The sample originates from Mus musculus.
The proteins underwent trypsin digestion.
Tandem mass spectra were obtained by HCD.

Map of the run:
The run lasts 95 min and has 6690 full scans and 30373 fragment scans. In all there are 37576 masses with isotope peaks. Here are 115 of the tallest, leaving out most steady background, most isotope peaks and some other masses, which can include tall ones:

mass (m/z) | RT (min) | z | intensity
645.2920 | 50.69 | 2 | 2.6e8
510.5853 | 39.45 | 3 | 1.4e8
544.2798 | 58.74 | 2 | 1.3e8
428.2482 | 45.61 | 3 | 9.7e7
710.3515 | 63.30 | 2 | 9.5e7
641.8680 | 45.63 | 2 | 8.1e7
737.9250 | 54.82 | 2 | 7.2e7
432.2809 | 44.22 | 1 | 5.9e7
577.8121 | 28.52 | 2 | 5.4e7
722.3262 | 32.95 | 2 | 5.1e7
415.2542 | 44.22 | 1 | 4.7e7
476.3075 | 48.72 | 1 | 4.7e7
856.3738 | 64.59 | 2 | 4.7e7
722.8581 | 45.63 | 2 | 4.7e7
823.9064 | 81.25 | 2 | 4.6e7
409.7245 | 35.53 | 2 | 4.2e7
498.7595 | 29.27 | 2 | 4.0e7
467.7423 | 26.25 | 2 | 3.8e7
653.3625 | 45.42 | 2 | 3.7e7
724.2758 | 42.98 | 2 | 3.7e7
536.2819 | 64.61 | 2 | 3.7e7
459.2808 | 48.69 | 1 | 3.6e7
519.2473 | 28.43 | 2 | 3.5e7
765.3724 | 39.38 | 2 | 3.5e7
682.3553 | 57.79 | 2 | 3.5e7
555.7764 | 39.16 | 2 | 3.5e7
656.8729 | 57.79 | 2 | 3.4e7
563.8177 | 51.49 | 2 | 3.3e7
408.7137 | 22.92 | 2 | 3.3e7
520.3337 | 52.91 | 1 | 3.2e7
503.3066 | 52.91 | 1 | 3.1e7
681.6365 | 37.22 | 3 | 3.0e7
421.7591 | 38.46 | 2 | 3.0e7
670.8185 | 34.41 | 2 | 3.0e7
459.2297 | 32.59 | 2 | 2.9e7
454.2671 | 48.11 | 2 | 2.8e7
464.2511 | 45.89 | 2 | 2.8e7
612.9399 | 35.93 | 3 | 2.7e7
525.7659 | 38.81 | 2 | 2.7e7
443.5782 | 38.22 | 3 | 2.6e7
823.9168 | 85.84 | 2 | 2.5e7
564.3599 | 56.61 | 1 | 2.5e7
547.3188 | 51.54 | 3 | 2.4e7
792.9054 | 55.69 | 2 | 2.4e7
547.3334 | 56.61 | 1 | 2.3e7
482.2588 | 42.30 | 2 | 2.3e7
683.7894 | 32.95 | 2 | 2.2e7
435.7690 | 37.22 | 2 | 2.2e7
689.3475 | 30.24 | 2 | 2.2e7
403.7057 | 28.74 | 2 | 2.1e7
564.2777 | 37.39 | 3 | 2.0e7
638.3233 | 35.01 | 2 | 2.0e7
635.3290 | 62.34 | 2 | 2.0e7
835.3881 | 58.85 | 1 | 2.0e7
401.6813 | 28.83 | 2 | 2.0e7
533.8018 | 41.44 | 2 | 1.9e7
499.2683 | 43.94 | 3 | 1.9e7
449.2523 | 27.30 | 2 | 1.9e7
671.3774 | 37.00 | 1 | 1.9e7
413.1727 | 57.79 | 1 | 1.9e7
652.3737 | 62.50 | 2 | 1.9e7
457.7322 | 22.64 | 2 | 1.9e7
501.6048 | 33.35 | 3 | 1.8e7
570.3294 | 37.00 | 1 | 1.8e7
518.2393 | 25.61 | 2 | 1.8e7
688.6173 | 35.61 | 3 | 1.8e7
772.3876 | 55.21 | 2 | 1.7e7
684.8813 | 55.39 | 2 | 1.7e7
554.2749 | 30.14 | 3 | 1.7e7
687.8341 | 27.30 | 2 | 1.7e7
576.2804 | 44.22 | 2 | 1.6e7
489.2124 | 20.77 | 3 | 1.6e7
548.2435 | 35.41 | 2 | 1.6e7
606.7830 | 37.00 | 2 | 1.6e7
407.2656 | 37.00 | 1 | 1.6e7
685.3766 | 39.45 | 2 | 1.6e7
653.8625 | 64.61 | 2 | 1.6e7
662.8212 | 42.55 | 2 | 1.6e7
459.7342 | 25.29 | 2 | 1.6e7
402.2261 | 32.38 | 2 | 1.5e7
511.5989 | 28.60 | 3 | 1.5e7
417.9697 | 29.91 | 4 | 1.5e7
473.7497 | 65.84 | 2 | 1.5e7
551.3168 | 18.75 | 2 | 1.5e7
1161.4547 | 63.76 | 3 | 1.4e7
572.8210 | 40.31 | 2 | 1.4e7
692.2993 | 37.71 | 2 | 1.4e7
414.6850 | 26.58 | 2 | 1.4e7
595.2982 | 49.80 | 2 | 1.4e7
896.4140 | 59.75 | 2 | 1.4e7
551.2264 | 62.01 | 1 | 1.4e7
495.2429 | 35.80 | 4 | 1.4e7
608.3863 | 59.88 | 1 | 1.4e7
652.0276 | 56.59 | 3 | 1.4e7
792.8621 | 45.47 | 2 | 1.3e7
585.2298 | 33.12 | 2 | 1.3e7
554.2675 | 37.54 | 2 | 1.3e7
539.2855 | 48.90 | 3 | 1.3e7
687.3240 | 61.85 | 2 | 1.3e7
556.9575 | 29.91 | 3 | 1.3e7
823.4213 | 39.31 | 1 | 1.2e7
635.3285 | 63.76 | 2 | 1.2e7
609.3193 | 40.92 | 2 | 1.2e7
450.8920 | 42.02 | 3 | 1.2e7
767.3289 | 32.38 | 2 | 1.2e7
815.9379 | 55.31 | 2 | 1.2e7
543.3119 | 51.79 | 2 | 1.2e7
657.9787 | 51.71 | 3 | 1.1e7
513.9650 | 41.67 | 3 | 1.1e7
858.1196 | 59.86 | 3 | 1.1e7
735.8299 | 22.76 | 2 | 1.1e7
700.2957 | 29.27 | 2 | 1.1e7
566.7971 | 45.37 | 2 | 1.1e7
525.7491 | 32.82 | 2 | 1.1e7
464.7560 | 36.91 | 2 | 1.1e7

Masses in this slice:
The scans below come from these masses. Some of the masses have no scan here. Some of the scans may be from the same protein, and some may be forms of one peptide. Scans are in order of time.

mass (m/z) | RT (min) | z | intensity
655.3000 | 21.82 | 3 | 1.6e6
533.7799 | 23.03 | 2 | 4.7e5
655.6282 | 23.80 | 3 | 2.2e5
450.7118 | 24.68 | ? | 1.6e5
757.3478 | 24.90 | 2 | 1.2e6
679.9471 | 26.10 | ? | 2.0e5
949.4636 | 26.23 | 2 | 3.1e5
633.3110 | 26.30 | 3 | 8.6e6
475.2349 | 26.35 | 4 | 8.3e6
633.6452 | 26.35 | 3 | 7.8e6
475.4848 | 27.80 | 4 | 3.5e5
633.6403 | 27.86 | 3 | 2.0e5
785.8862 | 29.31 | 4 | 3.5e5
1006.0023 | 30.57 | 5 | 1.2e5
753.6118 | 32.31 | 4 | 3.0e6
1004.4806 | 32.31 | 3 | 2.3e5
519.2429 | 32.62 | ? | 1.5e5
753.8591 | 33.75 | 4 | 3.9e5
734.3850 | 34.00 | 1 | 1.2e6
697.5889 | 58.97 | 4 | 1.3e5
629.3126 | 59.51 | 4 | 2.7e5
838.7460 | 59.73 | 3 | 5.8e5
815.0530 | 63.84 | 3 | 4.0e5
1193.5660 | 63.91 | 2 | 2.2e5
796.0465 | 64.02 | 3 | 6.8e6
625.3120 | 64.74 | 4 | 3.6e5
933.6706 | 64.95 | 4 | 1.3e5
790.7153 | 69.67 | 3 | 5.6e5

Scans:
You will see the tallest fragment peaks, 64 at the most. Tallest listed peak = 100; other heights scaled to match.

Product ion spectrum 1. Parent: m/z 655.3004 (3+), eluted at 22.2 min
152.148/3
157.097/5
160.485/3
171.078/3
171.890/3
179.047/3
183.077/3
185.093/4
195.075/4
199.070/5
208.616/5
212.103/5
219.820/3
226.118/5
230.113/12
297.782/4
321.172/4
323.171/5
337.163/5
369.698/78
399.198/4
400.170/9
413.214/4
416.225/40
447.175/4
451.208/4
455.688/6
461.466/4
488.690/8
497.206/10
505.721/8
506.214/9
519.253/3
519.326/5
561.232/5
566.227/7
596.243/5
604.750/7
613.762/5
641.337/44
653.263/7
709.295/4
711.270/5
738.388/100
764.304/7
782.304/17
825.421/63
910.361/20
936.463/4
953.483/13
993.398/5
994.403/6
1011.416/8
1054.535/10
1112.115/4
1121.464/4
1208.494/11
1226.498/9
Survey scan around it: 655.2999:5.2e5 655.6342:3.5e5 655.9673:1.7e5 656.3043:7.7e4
Candidate: AQHNDSEQTQSPPQPGSR
Assignment confidence: firm, 99%
Interpreted peaks: 157.097 (internal SP-28); 183.077 (b2-17); 185.093 (internal SP); 208.616 (y4^2); 212.103 (internal QT-18); 226.118 (internal PQ); 230.113 (internal QT); 321.172 (y6^2); 323.171 (internal PPQ); 337.163 (b3); 369.698 (y7^2); 399.198 (y4-17); 413.214 (y8^2); 416.225 (y4); 447.175 (b8-17^2); 451.208 (b4); 455.688 (b8^2); 497.206 (b9-18^2); 506.214 (b9^2); 519.253 (y10-17^2); 561.232 (b10-18^2); 566.227 (b5); 604.750 (b11-18^2); 613.762 (b11^2); 641.337 (y6); 653.263 (b6); 738.388 (y7); 764.304 (b7-18); 782.304 (b7); 825.421 (y8); 910.361 (b8); 936.463 (y9-17); 953.483 (y9); 993.398 (b9-18); 994.403 (b9-17); 1011.416 (b9); 1054.535 (y10); 1121.464 (b10-18); 1208.494 (b11-18); 1226.498 (b11)

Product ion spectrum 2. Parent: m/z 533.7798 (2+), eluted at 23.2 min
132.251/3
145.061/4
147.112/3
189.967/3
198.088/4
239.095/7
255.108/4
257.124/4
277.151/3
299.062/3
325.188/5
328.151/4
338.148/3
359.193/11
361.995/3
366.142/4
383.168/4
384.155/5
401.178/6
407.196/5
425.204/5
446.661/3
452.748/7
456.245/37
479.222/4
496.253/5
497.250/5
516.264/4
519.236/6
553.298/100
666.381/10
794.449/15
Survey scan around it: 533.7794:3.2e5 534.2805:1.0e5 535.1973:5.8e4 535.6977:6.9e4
Candidate: GSQGAIPPPDK
Assignment confidence: firm, 99%
Interpreted peaks: 145.061 (b2); 147.112 (y1); 255.108 (b3-18); 257.124 (internal QGA); 277.151 (y5^2); 359.193 (y3); 383.168 (b5-18); 384.155 (b5-17); 401.178 (b5); 407.196 (internal PPPD); 452.748 (y9-18^2); 456.245 (y4); 496.253 (b6-18); 553.298 (y5); 666.381 (y6)

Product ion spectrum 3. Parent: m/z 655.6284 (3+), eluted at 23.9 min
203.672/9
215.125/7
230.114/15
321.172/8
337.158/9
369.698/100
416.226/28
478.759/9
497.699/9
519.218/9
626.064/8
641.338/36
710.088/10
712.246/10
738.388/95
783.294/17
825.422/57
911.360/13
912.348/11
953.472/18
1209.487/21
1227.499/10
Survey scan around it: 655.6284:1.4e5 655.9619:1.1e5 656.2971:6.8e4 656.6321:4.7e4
Against scan 1, this peptide measures about 0.98 Da heavier. The peaks in common include that scan's b3, y4, y6, y6^2, y7, y7^2, y8 and y9. Shifted by that mass: that scan's b7 to 783.294, b8 to 911.360, b11 to 1227.499.
Candidate: AQHN(+0.98)DSEQTQSPPQPGSR
Assignment confidence: fair, 80%
Interpreted peaks: 230.114 (internal QT); 321.172 (y6^2); 337.158 (b3); 369.698 (y7^2); 416.226 (y4); 497.699 (b9-18^2); 641.338 (y6); 738.388 (y7); 783.294 (b7); 825.422 (y8); 911.360 (b8); 953.472 (y9); 1209.487 (b11-18); 1227.499 (b11)

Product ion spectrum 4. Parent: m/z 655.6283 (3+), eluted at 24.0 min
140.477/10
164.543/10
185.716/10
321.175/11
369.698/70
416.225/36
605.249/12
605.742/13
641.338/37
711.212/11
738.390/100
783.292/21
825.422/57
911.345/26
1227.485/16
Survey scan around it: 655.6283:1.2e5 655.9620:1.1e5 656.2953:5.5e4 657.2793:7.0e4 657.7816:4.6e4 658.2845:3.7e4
Relative to scan 1, this peptide measures about 0.98 Da heavier. The peaks in common include that scan's y4, y6, y6^2, y7, y7^2 and y8. Moved by the same mass: that scan's b7 to 783.292, b8 to 911.345, b11 to 1227.485.
Candidate: AQHN(+0.98)DSEQTQSPPQPGSR
Assignment confidence: good, 85%
Next best: AQ(+0.98)HNDSEQTQSPPQPGSR [speculative, 5%]
Interpreted peaks for the leading candidate: 321.175 (y6^2); 369.698 (y7^2); 416.225 (y4); 605.249 (b11-18^2); 605.742 (b11-17^2); 641.338 (y6); 738.390 (y7); 783.292 (b7); 825.422 (y8); 911.345 (b8); 1227.485 (b11)

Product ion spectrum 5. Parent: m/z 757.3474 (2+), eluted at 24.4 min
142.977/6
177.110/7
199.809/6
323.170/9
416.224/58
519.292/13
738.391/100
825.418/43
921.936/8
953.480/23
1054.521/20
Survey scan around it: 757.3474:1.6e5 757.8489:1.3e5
Relative to scan 1, this peptide measures about 450.20 Da lighter. The peaks in common include that scan's y4, y7, y8, y9 and y10.
Candidate: DSEQTQSPPQPGSR
Assignment confidence: good, 90%
Interpreted peaks: 323.170 (internal PPQ); 416.224 (y4); 738.391 (y7); 825.418 (y8); 953.480 (y9); 1054.521 (y10)

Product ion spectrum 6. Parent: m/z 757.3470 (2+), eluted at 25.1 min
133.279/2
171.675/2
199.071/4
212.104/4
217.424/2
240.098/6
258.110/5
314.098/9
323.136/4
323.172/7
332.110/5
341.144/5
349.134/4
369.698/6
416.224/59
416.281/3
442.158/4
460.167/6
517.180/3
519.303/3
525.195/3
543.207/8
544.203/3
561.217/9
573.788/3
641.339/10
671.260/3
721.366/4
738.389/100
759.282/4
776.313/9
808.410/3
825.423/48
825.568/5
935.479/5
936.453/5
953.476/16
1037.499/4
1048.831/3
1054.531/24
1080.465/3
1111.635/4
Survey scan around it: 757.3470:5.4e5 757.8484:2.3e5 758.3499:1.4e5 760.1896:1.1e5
The same precursor as scan 5. Shared peaks include scan 5's y4, y7, y8, y9 and y10.
Candidate: DSEQTQSPPQPGSR
Assignment confidence: firm, 99%
Interpreted peaks: 240.098 (internal EQ-18); 258.110 (internal EQ); 314.098 (b3-18); 323.172 (internal PPQ); 332.110 (b3); 369.698 (y7^2); 416.224 (y4); 442.158 (b4-18); 460.167 (b4); 543.207 (b5-18); 561.217 (b5); 641.339 (y6); 671.260 (b6-18); 721.366 (y7-17); 738.389 (y7); 759.282 (b7-17); 776.313 (b7); 825.423 (y8); 935.479 (y9-18); 936.453 (y9-17); 953.476 (y9); 1037.499 (y10-17); 1054.531 (y10); 1080.465 (b10-18)

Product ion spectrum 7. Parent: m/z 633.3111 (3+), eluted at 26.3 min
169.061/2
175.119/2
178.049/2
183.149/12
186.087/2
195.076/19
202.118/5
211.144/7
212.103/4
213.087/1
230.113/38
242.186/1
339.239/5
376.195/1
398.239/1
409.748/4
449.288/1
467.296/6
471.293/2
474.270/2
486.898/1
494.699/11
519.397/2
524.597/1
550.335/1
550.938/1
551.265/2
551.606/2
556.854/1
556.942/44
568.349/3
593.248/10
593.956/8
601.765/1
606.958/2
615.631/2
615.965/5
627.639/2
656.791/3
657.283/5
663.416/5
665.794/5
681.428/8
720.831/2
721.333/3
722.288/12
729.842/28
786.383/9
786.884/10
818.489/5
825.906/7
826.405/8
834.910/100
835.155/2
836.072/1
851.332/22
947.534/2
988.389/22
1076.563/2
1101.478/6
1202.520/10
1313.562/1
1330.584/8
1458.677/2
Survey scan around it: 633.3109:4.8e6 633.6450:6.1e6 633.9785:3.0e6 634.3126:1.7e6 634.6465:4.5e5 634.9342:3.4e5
Candidate: TQPLKQTIHEEGC(+57.02)NSR
Assignment confidence: firm, 99%
Interpreted peaks: 175.119 (y1); 183.149 (internal PL-28); 202.118 (a2); 211.144 (internal PL); 212.103 (b2-18); 213.087 (b2-17); 230.113 (b2); 242.186 (internal LK); 339.239 (internal PLK); 376.195 (y3); 467.296 (internal QPLK); 471.293 (internal LKQT); 494.699 (y8^2); 550.335 (b5-18); 556.942 (y14^3); 568.349 (b5); 593.248 (y5); 601.765 (y10^2); 627.639 (prec-17^3); 656.791 (y11-18^2); 657.283 (y11-17^2); 665.794 (y11^2); 681.428 (internal PLKQTI); 720.831 (y12-18^2); 721.333 (y12-17^2); 722.288 (y6); 729.842 (y12^2); 786.383 (y13^2); 786.884 (y13^2 13C); 825.906 (y14-18^2); 826.405 (y14-17^2); 834.910 (y14^2); 851.332 (y7); 988.389 (y8); 1101.478 (y9); 1202.520 (y10); 1313.562 (y11-17); 1330.584 (y11); 1458.677 (y12)

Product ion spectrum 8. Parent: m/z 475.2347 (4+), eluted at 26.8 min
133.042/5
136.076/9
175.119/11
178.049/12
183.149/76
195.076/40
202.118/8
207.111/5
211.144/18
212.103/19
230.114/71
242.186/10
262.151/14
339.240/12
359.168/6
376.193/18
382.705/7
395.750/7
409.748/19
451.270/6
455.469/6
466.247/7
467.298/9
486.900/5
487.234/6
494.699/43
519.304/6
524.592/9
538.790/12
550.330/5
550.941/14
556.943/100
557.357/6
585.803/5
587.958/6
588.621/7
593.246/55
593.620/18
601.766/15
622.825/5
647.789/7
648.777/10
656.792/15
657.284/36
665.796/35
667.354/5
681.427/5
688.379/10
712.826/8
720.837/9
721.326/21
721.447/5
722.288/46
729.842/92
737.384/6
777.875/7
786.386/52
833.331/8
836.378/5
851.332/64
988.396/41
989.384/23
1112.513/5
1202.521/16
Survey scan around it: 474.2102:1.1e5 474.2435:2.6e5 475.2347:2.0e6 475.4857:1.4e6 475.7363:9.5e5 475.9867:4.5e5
The same neutral mass as scan 7, at another charge. Shared peaks include that scan's y8, y8^2, y10, y10^2, y11^2, y12^2, y13^2 and y14^3.
Candidate: TQPLKQTIHEEGC(+57.02)NSR
Assignment confidence: firm, 99%
Interpreted peaks: 133.042 (imm. C(cam)); 175.119 (y1); 183.149 (internal PL-28); 202.118 (a2); 211.144 (internal PL); 212.103 (b2-18); 230.114 (b2); 242.186 (internal LK); 262.151 (y2); 339.240 (internal PLK); 359.168 (y3-17); 376.193 (y3); 467.298 (internal QPLK); 486.900 (y12^3); 487.234 (y12^3 13C); 494.699 (y8^2); 524.592 (y13^3); 550.330 (b5-18); 556.943 (y14^3); 593.246 (y5); 601.766 (y10^2); 656.792 (y11-18^2); 657.284 (y11-17^2); 665.796 (y11^2); 681.427 (internal PLKQTI); 720.837 (y12-18^2); 721.326 (y12-17^2); 722.288 (y6); 729.842 (y12^2); 777.875 (y13-17^2); 786.386 (y13^2); 851.332 (y7); 988.396 (y8); 1202.521 (y10)

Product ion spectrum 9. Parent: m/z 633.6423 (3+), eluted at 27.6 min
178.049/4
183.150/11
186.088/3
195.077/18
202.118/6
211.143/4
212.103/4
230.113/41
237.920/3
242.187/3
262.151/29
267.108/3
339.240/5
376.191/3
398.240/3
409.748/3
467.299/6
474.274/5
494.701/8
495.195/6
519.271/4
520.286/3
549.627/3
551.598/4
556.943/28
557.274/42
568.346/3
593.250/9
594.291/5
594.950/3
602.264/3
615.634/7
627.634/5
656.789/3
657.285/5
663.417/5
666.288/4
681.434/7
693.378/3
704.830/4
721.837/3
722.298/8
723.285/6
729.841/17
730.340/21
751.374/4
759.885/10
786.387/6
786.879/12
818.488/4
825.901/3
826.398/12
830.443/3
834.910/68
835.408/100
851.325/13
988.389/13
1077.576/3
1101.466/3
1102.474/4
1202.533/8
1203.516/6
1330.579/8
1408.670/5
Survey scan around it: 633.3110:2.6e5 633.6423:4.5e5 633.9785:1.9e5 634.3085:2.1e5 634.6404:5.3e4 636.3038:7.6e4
Candidate: TQPLKQTIHEEGC(+57.02)NSR selected as M+1
Assignment confidence: speculative, 35%
Next best: TQPLKQ(+0.98)TIHEEGC(+57.02)NSR [speculative, 35%]
Interpreted peaks for the leading candidate: 183.150 (internal PL-28); 202.118 (a2); 211.143 (internal PL); 212.103 (b2-18); 230.113 (b2); 242.187 (internal LK); 262.151 (y2); 267.108 (internal HE); 339.240 (internal PLK); 376.191 (y3); 467.299 (internal QPLK); 494.701 (y8^2); 556.943 (y14^3); 557.274 (y14^3 13C); 568.346 (b5); 593.250 (y5); 627.634 (prec-17^3); 656.789 (y11-18^2); 657.285 (y11-17^2); 681.434 (internal PLKQTI); 722.298 (y6); 729.841 (y12^2); 730.340 (y12^2 13C); 786.387 (y13^2); 825.901 (y14-18^2); 826.398 (y14-17^2); 834.910 (y14^2); 835.408 (y14^2 13C); 851.325 (y7); 988.389 (y8); 1101.466 (y9); 1102.474 (y9 13C); 1202.533 (y10); 1330.579 (y11)

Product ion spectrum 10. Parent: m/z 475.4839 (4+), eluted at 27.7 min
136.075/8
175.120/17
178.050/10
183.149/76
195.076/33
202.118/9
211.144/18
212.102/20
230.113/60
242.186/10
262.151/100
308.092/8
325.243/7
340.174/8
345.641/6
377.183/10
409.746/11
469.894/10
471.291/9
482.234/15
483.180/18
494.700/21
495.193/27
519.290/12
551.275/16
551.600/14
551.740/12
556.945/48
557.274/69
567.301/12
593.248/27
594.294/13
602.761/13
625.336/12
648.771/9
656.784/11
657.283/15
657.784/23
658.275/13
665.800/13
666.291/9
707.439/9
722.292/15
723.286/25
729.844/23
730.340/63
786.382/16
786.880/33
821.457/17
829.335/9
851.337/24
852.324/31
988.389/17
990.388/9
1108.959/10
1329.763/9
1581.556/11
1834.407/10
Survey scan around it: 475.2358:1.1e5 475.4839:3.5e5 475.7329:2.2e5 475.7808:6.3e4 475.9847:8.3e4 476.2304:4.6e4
Candidate: TQPLKQTIHEEGC(+57.02)N(+0.98)SR
Assignment confidence: tentative, 40%
Next best: TQPLKQTIHEEGC(+57.02)NSR selected as M+1 [speculative, 10%]; TQPLKQ(+0.98)TIHEEGC(+57.02)NSR [speculative, 5%]
Interpreted peaks for the leading candidate: 175.120 (y1); 183.149 (internal PL-28); 202.118 (a2); 211.144 (internal PL); 212.102 (b2-18); 230.113 (b2); 242.186 (internal LK); 262.151 (y2); 377.183 (y3); 495.193 (y8^2); 551.740 (y9^2); 557.274 (y14^3); 593.248 (y10-18^2); 657.283 (y11-18^2); 657.784 (y11-17^2); 666.291 (y11^2); 723.286 (y6); 730.340 (y12^2); 786.880 (y13^2); 852.324 (y7)

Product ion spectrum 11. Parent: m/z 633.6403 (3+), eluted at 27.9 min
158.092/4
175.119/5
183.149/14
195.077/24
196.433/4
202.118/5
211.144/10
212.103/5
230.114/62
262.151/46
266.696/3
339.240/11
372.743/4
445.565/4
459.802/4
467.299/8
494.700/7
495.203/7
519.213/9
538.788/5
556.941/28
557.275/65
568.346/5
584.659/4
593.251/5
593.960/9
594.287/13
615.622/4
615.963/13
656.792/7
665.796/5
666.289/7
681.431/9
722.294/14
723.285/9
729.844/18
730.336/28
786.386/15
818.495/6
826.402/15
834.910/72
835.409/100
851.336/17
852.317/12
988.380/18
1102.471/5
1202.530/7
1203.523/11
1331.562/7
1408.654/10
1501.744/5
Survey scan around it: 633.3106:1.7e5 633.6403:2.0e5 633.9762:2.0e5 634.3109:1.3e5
Against scan 7, the neutral mass is about 0.99 Da heavier. Recurring here: scan 7's b5, y1, y5, y6, y7, y8, y8^2 and y10. Shifted by that mass, divided by the ion's charge: that scan's y11 to 1331.562, y11^2 to 666.289, y12^2 to 730.336, y14^2 to 835.409, y14^3 to 557.275.
Candidate: TQPLKQ(+0.98)TIHEEGC(+57.02)NSR
Assignment confidence: fair, 70%
Next best: TQPLKQTIHEEGC(+57.02)NSR selected as M+1 [speculative, 20%]
Interpreted peaks for the leading candidate: 158.092 (y1-17); 175.119 (y1); 183.149 (internal PL-28); 202.118 (a2); 211.144 (internal PL); 212.103 (b2-18); 230.114 (b2); 262.151 (y2); 339.240 (internal PLK); 467.299 (internal QPLK); 494.700 (y8^2); 495.203 (y8^2 13C); 557.275 (y14^3); 568.346 (b5); 593.251 (y5); 666.289 (y11^2); 722.294 (y6); 730.336 (y12^2); 826.402 (y14-18^2); 835.409 (y14^2); 851.336 (y7); 988.380 (y8); 1202.530 (y10); 1203.523 (y10 13C); 1331.562 (y11)

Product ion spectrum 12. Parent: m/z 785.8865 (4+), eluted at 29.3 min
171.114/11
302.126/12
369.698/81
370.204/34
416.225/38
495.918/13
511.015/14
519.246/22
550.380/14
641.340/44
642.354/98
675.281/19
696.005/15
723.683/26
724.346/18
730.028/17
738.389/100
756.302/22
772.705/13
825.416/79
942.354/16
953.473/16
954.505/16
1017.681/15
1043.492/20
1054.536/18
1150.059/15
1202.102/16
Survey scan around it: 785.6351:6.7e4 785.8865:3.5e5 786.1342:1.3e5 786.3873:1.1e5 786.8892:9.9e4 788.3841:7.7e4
Candidate: KGSQGAIPPPDKAQHNDSEQTQSPPQPGSR selected as M+1
Assignment confidence: good, 90%
Interpreted peaks: 369.698 (y7^2); 370.204 (b8^2); 416.225 (y4); 519.246 (y10-17^2); 641.340 (y6); 642.354 (b7); 696.005 (b20^3); 738.389 (y7); 825.416 (y8); 953.473 (y9); 1043.492 (b20^2); 1054.536 (y10)

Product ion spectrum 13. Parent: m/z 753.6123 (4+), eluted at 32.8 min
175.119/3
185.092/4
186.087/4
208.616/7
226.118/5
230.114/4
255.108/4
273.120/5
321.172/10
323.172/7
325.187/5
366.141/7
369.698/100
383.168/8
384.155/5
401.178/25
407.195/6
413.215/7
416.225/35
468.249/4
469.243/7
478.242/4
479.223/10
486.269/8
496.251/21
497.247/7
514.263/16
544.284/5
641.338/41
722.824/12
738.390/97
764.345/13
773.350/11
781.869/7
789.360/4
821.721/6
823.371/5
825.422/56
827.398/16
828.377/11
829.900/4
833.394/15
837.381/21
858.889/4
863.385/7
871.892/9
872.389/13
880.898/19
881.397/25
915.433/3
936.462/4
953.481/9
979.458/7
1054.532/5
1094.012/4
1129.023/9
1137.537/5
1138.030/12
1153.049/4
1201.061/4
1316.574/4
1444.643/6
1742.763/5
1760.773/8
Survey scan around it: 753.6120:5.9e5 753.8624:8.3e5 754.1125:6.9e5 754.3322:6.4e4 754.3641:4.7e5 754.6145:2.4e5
Relative to scan 1, this peptide measures about 1047.54 Da heavier. The peaks in common include that scan's y6, y6^2, y7, y7^2, y8, y8^2, y9 and y10. Moved by the same mass, divided by the ion's charge: that scan's b8^2 to 979.458 (b19^2 here).
Candidate: GSQGAIPPPDKAQHNDSEQTQSPPQPGSR
Assignment confidence: good, 90%
Interpreted peaks: 175.119 (y1); 185.092 (internal SP); 186.087 (internal QG); 208.616 (y4^2); 226.118 (internal PQ); 230.114 (internal QT); 255.108 (b3-18); 273.120 (b3); 321.172 (y6^2); 323.172 (internal PPQ); 369.698 (y7^2); 383.168 (b5-18); 384.155 (b5-17); 401.178 (b5); 407.195 (internal PPPD); 413.215 (y8^2); 416.225 (y4); 486.269 (a6); 496.251 (b6-18); 514.263 (b6); 544.284 (y5); 641.338 (y6); 738.390 (y7); 825.422 (y8); 833.394 (y23^3); 915.433 (b18^2); 936.462 (y9-17); 953.481 (y9); 979.458 (b19^2); 1054.532 (y10); 1094.012 (b21^2); 1201.061 (y22^2)

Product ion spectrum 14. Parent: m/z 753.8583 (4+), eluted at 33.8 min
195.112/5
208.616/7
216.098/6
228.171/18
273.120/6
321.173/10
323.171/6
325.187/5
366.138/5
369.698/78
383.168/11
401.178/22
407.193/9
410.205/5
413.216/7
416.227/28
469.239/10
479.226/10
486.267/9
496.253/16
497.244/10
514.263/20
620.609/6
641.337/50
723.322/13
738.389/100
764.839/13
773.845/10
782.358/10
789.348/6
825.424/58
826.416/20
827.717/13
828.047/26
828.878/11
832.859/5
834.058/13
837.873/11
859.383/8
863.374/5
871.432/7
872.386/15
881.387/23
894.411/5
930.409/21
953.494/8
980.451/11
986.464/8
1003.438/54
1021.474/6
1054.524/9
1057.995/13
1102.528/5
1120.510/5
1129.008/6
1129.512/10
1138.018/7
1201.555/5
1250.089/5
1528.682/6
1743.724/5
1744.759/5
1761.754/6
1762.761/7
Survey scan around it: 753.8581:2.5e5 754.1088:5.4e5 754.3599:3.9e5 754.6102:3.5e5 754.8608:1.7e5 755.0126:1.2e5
Compared with scan 13, the neutral mass is about 0.98 Da heavier. Shared peaks include that scan's y6, y6^2, y7, y7^2, y8, y8^2, y9 and y10. Moved by the same mass, divided by the ion's charge: that scan's y22^2 to 1201.555.
Candidate: GSQGAIPPPDKAQHN(+0.98)DSEQTQSPPQPGSR
Assignment confidence: fair, 80%
Interpreted peaks: 195.112 (internal PP); 208.616 (y4^2); 216.098 (internal SQ); 273.120 (b3); 321.173 (y6^2); 323.171 (internal PPQ); 369.698 (y7^2); 383.168 (b5-18); 401.178 (b5); 407.193 (internal PPPD); 410.205 (internal QSPP); 413.216 (y8^2); 416.227 (y4); 486.267 (a6); 496.253 (b6-18); 497.244 (b6-17); 514.263 (b6); 641.337 (y6); 738.389 (y7); 825.424 (y8); 953.494 (y9); 1021.474 (b20-18^2); 1054.524 (y10); 1129.008 (b22-18^2); 1129.512 (b22-17^2); 1138.018 (b22^2); 1201.555 (y22^2); 1250.089 (y23^2)

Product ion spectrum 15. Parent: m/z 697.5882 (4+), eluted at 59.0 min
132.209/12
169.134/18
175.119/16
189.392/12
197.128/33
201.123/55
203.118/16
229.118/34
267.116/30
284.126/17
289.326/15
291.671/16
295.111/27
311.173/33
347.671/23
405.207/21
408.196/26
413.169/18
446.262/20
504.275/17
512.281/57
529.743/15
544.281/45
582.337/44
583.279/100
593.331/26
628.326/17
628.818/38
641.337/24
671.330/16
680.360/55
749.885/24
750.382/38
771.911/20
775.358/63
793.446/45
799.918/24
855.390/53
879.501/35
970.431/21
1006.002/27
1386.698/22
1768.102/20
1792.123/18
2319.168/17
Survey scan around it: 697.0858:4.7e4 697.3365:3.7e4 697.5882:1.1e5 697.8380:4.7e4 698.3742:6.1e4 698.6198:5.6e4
Candidate: GQGRGTAM(+15.99)PGEEVLESSQEALHVTER selected as M+3
Assignment confidence: good, 85%
Interpreted peaks: 175.119 (y1); 284.126 (internal PGE); 405.207 (y3); 413.169 (internal PGEE); 504.275 (y4); 529.743 (b11^2); 628.326 (b7); 628.818 (y11^2); 641.337 (y5); 749.885 (y13^2); 750.382 (y13^2 13C); 775.358 (b8); 855.390 (b9-17)

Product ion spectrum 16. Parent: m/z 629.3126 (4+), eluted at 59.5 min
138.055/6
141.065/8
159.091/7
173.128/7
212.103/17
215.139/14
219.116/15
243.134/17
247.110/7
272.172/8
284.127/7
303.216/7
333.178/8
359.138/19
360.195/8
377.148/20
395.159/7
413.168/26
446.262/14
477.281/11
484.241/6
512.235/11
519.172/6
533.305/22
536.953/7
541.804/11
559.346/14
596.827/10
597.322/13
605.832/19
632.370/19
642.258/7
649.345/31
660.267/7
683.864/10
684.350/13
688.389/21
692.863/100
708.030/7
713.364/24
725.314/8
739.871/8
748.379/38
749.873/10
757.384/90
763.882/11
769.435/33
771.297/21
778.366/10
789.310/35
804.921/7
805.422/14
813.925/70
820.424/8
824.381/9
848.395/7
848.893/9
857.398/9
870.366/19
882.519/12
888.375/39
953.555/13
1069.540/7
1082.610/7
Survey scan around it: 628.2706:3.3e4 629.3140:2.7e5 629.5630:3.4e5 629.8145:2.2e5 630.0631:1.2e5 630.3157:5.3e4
Candidate: GTAM(+15.99)PGEEVLESSQEALHVTERK
Assignment confidence: firm, 99%
Interpreted peaks: 141.065 (b2-18); 212.103 (b3-18); 215.139 (internal LE-28); 243.134 (internal LE); 284.127 (internal PGE); 303.216 (y2); 359.138 (b4-18); 377.148 (b4); 413.168 (internal PGEE); 477.281 (y8^2); 512.235 (internal PGEEV); 533.305 (y4); 541.804 (y9^2); 596.827 (y10-18^2); 597.322 (y10-17^2); 605.832 (y10^2); 632.370 (y5); 642.258 (b7-18); 649.345 (y11^2); 660.267 (b7); 683.864 (y12-18^2); 684.350 (y12-17^2); 692.863 (y12^2); 713.364 (y19^3); 725.314 (b8-64); 748.379 (y13-18^2); 757.384 (y13^2); 769.435 (y6); 771.297 (b8-18); 789.310 (b8); 804.921 (y14-18^2); 805.422 (y14-17^2); 813.925 (y14^2); 824.381 (b9-64); 870.366 (b9-18); 882.519 (y7); 888.375 (b9); 953.555 (y8); 1069.540 (y19^2); 1082.610 (y9)
Likely interfering peptide: WNTEDKVSHVSTGGGASLELLEGK, charge 4, m/z 629.32; its peaks: 333.178 (y3); 446.262 (y4); 559.346 (y5); 688.389 (y6)

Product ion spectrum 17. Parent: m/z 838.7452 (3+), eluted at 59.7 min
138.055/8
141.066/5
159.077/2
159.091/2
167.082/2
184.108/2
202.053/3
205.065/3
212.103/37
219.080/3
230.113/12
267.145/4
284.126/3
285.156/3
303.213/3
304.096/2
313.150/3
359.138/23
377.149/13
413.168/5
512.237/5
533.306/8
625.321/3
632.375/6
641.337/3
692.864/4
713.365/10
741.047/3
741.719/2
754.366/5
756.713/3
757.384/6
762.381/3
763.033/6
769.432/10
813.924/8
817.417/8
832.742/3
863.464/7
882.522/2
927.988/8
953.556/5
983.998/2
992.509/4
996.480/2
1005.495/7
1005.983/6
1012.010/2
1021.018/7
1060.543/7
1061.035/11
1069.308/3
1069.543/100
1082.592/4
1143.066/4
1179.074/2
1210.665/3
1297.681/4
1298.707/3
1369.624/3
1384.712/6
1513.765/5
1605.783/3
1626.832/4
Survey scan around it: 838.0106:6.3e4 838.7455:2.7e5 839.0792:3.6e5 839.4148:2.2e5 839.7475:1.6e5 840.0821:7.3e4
Same neutral mass as scan 16, at another charge and at about the same time. The peaks in common include scan 16's y6, y7, y8, y9, y12^2, y13^2, y14^2 and y19^2.
Candidate: GTAM(+15.99)PGEEVLESSQEALHVTERK
Assignment confidence: firm, 99%
Interpreted peaks: 141.066 (b2-18); 159.077 (b2); 212.103 (b3-18); 219.080 (internal AM(+15.99)); 230.113 (b3); 284.126 (internal PGE); 303.213 (y2); 313.150 (b4-64); 359.138 (b4-18); 377.149 (b4); 413.168 (internal PGEE); 512.237 (internal PGEEV); 533.306 (y4); 625.321 (internal PGEEVL); 632.375 (y5); 692.864 (y12^2); 757.384 (y13^2); 762.381 (y20^3); 769.432 (y6); 813.924 (y14^2); 817.417 (prec-64^3); 832.742 (prec-18^3); 863.464 (y15^2); 882.522 (y7); 927.988 (y16^2); 953.556 (y8); 983.998 (y17-17^2); 992.509 (y17^2); 1012.010 (y18-18^2); 1021.018 (y18^2); 1060.543 (y19-18^2); 1061.035 (y19-17^2); 1069.543 (y19^2); 1082.592 (y9); 1143.066 (y20^2); 1210.665 (y10); 1297.681 (y11); 1384.712 (y12); 1513.765 (y13); 1626.832 (y14)

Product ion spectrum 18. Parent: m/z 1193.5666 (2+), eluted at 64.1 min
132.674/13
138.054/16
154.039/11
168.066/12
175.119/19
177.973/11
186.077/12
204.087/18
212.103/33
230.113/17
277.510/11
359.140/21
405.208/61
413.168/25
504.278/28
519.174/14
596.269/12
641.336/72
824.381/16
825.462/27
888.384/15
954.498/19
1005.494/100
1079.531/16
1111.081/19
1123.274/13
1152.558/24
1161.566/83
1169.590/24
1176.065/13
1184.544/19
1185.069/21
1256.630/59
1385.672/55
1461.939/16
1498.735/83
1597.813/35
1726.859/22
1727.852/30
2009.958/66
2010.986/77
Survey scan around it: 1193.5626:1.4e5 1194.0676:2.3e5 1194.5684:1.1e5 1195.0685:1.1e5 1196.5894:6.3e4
Relative to scan 17, this peptide measures about 128.10 Da lighter. The peaks in common include scan 17's b3. Moved by the same mass: scan 17's y2 to 175.119 (y1 here), y4 to 405.208 (y3 here), y5 to 504.278 (y4 here), y6 to 641.336 (y5 here), y8 to 825.462 (y7 here).
Candidate: GTAM(+15.99)PGEEVLESSQEALHVTER
Assignment confidence: firm, 99%
Interpreted peaks: 175.119 (y1); 212.103 (b3-18); 230.113 (b3); 359.140 (b4-18); 405.208 (y3); 413.168 (internal PGEE); 504.278 (y4); 596.269 (b7-64); 641.336 (y5); 824.381 (b9-64); 825.462 (y7); 888.384 (b9); 954.498 (y8); 1005.494 (y18^2); 1152.558 (y10-17); 1161.566 (prec-64^2); 1169.590 (y10); 1184.544 (prec-18^2); 1256.630 (y11); 1385.672 (y12); 1498.735 (y13); 1597.813 (y14); 1726.859 (y15); 1727.852 (y15 13C); 2009.958 (y18)

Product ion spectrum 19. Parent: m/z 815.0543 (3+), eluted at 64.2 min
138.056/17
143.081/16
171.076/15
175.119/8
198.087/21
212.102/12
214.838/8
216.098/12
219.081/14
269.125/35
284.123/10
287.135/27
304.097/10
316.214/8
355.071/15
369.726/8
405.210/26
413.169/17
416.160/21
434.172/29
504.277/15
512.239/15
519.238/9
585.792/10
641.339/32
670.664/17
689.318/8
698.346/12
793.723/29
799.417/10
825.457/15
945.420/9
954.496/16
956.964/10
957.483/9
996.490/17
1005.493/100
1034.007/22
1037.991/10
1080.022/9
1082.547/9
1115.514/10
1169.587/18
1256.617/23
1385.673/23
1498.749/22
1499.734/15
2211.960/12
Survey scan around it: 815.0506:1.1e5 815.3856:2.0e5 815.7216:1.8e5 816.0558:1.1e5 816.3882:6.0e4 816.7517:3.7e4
Against scan 18, this peptide measures about 57.02 Da heavier. Recurring here: that scan's y5, y7, y8, y10, y11, y12, y13 and y18^2. Moved by the same mass: scan 18's b3 to 287.135.
Candidate: (+57.02)-GTAM(+15.99)PGEEVLESSQEALHVTER
Assignment confidence: fair, 70%
Interpreted peaks: 175.119 (y1); 198.087 (b2-18); 216.098 (b2); 219.081 (internal AM(+15.99)); 269.125 (b3-18); 284.123 (internal PGE); 287.135 (b3); 405.210 (y3); 413.169 (internal PGEE); 416.160 (b4-18); 434.172 (b4); 504.277 (y4); 641.339 (y5); 793.723 (prec-64^3); 799.417 (y14^2); 825.457 (y7); 954.496 (y8); 956.964 (y17^2); 996.490 (y18-18^2); 1005.493 (y18^2); 1082.547 (y9); 1169.587 (y10); 1256.617 (y11); 1385.673 (y12); 1498.749 (y13)

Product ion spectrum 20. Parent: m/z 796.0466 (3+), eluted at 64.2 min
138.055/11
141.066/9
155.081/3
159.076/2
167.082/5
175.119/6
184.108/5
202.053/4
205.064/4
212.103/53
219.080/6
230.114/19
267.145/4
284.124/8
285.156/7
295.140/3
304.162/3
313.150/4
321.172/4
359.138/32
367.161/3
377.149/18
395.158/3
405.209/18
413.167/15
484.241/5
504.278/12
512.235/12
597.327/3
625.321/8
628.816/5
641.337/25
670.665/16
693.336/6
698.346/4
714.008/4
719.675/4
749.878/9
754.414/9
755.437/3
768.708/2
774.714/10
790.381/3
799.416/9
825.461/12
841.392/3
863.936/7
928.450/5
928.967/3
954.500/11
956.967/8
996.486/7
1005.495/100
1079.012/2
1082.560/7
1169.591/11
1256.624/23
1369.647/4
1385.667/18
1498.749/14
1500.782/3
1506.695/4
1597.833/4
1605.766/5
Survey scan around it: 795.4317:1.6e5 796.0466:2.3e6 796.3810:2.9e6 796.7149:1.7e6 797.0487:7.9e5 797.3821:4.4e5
The same neutral mass as scan 18, at another charge and at about the same time. Recurring here: that scan's y7, y8, y10, y11, y12, y13, y14 and y18^2.
Candidate: GTAM(+15.99)PGEEVLESSQEALHVTER
Assignment confidence: firm, 99%
Interpreted peaks: 141.066 (b2-18); 155.081 (internal PG); 159.076 (b2); 175.119 (y1); 212.103 (b3-18); 219.080 (internal AM(+15.99)); 230.114 (b3); 284.124 (internal PGE); 304.162 (y2); 313.150 (b4-64); 321.172 (y5^2); 359.138 (b4-18); 377.149 (b4); 405.209 (y3); 413.167 (internal PGEE); 504.278 (y4); 512.235 (internal PGEEV); 625.321 (internal PGEEVL); 628.816 (y11^2); 641.337 (y5); 693.336 (y12^2); 719.675 (y19^3); 749.878 (y13^2); 754.414 (y6); 774.714 (prec-64^3); 799.416 (y14^2); 825.461 (y7); 863.936 (y15^2); 928.450 (y16^2); 954.500 (y8); 956.967 (y17^2); 996.486 (y18-18^2); 1005.495 (y18^2); 1079.012 (y19^2); 1082.560 (y9); 1169.591 (y10); 1256.624 (y11); 1385.667 (y12); 1498.749 (y13); 1597.833 (y14)

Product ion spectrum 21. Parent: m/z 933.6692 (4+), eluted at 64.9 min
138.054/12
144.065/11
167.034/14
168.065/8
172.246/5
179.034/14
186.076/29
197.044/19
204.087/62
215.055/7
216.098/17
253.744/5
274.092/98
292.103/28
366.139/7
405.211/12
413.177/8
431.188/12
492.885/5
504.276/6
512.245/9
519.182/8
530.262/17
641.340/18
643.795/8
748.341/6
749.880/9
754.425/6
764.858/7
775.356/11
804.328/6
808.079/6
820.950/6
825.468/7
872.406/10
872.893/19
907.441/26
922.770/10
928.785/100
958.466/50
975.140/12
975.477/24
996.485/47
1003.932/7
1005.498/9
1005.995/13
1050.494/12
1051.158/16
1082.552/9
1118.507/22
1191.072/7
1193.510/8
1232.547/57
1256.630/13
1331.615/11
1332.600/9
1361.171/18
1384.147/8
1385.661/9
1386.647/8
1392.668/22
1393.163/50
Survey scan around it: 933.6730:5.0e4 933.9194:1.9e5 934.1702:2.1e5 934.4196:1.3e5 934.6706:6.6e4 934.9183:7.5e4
Candidate: GQGRGTAM(+15.99)PGEEVLESSQEALHVTER with O-linked sugar of composition HexNAc1Hex1NeuAc2 (+947.323 Da); the site is not settled
Assignment confidence: good, 90%
Interpreted peaks: 138.054 (oxonium HexNAc fragment); 144.065 (oxonium HexNAc fragment); 168.065 (oxonium HexNAc-2H2O); 186.076 (oxonium HexNAc-H2O); 204.087 (oxonium HexNAc); 216.098 (internal SQ); 274.092 (oxonium NeuAc-H2O); 292.103 (oxonium NeuAc); 366.139 (oxonium HexHexNAc); 405.211 (y3); 504.276 (y4); 641.340 (y5); 643.795 (b13^2); 749.880 (y13^2); 754.425 (y6); 764.858 (b15^2); 775.356 (b8); 825.468 (y7); 872.406 (b9); 928.785 (Y0^3); 996.485 (y18-18^2); 1005.498 (y18^2); 1005.995 (y18^2 13C); 1082.552 (y9); 1256.630 (y11); 1385.661 (y12); 1392.668 (Y0^2); 1393.163 (Y0^2 13C)

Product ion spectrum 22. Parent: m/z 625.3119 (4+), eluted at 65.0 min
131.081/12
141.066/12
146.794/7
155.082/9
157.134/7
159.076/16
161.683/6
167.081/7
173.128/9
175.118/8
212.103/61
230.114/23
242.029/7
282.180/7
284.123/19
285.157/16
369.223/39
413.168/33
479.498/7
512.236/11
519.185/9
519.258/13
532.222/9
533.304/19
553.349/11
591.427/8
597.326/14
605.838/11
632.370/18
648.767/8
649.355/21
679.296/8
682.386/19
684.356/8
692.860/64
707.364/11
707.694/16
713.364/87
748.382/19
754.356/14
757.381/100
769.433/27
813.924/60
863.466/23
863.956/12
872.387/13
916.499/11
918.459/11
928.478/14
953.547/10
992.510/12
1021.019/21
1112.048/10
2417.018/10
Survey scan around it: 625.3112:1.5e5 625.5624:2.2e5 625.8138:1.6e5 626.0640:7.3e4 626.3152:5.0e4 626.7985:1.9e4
Against scan 17, the neutral mass is about 16.00 Da lighter. Shared peaks include that scan's y6, y8, y12^2, y13^2, y14^2, y15^2, y17^2 and y18^2.
Candidate: GTAMPGEEVLESSQEALHVTERK
Assignment confidence: firm, 99%
Interpreted peaks: 131.081 (a2); 141.066 (b2-18); 155.082 (internal PG); 159.076 (b2); 212.103 (b3-18); 230.114 (b3); 284.123 (internal PGE); 413.168 (internal PGEE); 512.236 (internal PGEEV); 533.304 (y4); 597.326 (y10-17^2); 605.838 (y10^2); 632.370 (y5); 649.355 (y11^2); 684.356 (y12-17^2); 692.860 (y12^2); 713.364 (y19^3); 748.382 (y13-18^2); 757.381 (y13^2); 769.433 (y6); 813.924 (y14^2); 863.466 (y15^2); 872.387 (b9); 953.547 (y8); 992.510 (y17^2); 1021.019 (y18^2)

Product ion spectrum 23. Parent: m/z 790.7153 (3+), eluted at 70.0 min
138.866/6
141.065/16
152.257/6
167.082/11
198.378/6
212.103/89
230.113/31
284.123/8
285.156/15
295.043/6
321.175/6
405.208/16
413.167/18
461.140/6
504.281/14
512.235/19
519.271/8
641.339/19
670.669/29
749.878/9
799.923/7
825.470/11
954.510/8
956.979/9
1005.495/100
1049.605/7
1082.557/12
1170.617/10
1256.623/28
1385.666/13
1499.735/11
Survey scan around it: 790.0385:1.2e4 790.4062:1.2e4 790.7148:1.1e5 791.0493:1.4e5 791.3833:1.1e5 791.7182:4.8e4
Relative to scan 20, this peptide measures about 15.99 Da lighter. The peaks in common include that scan's y7, y8, y9, y11, y12, y13^2, y17^2 and y18^2.
Candidate: GTAMPGEEVLESSQEALHVTER
Assignment confidence: firm, 99%
Interpreted peaks: 141.065 (b2-18); 212.103 (b3-18); 230.113 (b3); 284.123 (internal PGE); 321.175 (y5^2); 405.208 (y3); 413.167 (internal PGEE); 504.281 (y4); 512.235 (internal PGEEV); 641.339 (y5); 749.878 (y13^2); 825.470 (y7); 954.510 (y8); 956.979 (y17^2); 1005.495 (y18^2); 1082.557 (y9); 1256.623 (y11); 1385.666 (y12)

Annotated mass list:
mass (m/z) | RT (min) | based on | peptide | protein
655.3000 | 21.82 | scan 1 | AQHNDSEQTQSPPQPGSR | Grem1
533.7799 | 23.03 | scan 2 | GSQGAIPPPDK | Grem1
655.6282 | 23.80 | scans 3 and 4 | AQHN(+0.98)DSEQTQSPPQPGSR (site uncertain) | Grem1
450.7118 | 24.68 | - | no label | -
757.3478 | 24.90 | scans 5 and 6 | DSEQTQSPPQPGSR | Grem1
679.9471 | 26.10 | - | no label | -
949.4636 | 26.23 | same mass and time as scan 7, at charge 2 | TQPLKQTIHEEGC(+57.02)NSR | Grem1
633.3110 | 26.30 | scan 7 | TQPLKQTIHEEGC(+57.02)NSR | Grem1
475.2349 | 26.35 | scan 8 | TQPLKQTIHEEGC(+57.02)NSR | Grem1
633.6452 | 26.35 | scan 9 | TQPLKQTIHEEGC(+57.02)NSR selected as M+1 (only a guess) | Grem1, if the peptide is right
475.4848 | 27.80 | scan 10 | TQPLKQTIHEEGC(+57.02)N(+0.98)SR (only a guess) | Grem1, if the peptide is right
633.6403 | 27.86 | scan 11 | TQPLKQ(+0.98)TIHEEGC(+57.02)NSR (uncertain) | Grem1
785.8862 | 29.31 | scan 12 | KGSQGAIPPPDKAQHNDSEQTQSPPQPGSR selected as M+1 | Grem1
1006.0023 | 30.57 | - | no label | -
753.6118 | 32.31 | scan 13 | GSQGAIPPPDKAQHNDSEQTQSPPQPGSR | Grem1
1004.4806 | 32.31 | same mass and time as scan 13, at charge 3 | GSQGAIPPPDKAQHNDSEQTQSPPQPGSR | Grem1
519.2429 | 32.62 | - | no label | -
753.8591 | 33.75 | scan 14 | GSQGAIPPPDKAQHN(+0.98)DSEQTQSPPQPGSR (uncertain) | Grem1, if the peptide is right
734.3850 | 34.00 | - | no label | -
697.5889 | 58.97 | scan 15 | GQGRGTAM(+15.99)PGEEVLESSQEALHVTER selected as M+3 | Grem1
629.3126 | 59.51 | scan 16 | GTAM(+15.99)PGEEVLESSQEALHVTERK | Grem1
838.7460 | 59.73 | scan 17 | GTAM(+15.99)PGEEVLESSQEALHVTERK | Grem1
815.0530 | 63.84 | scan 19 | (+57.02)-GTAM(+15.99)PGEEVLESSQEALHVTER (uncertain) | Grem1, if the peptide is right
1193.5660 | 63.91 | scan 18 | GTAM(+15.99)PGEEVLESSQEALHVTER | Grem1
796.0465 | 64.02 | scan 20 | GTAM(+15.99)PGEEVLESSQEALHVTER | Grem1
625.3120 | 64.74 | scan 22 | GTAMPGEEVLESSQEALHVTERK | Grem1
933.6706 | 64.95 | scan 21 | GQGRGTAM(+15.99)PGEEVLESSQEALHVTER with O-linked sugar of composition HexNAc1Hex1NeuAc2 (+947.323 Da) (unlocalised) | Grem1
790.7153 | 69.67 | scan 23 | GTAMPGEEVLESSQEALHVTER | Grem1

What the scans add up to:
- Scans 1, 2, 4, 5, 6, 7, 8, 11, 12, 13, 15, 16, 17, 18, 20, 21, 22 and 23: 9 peptides of Gremlin-1 (Grem1, O70326). These scans cover residues 27-56, 61-87 and 96-111 of its 184 residues. Scans 3, 9, 10, 14 and 19 may belong here too.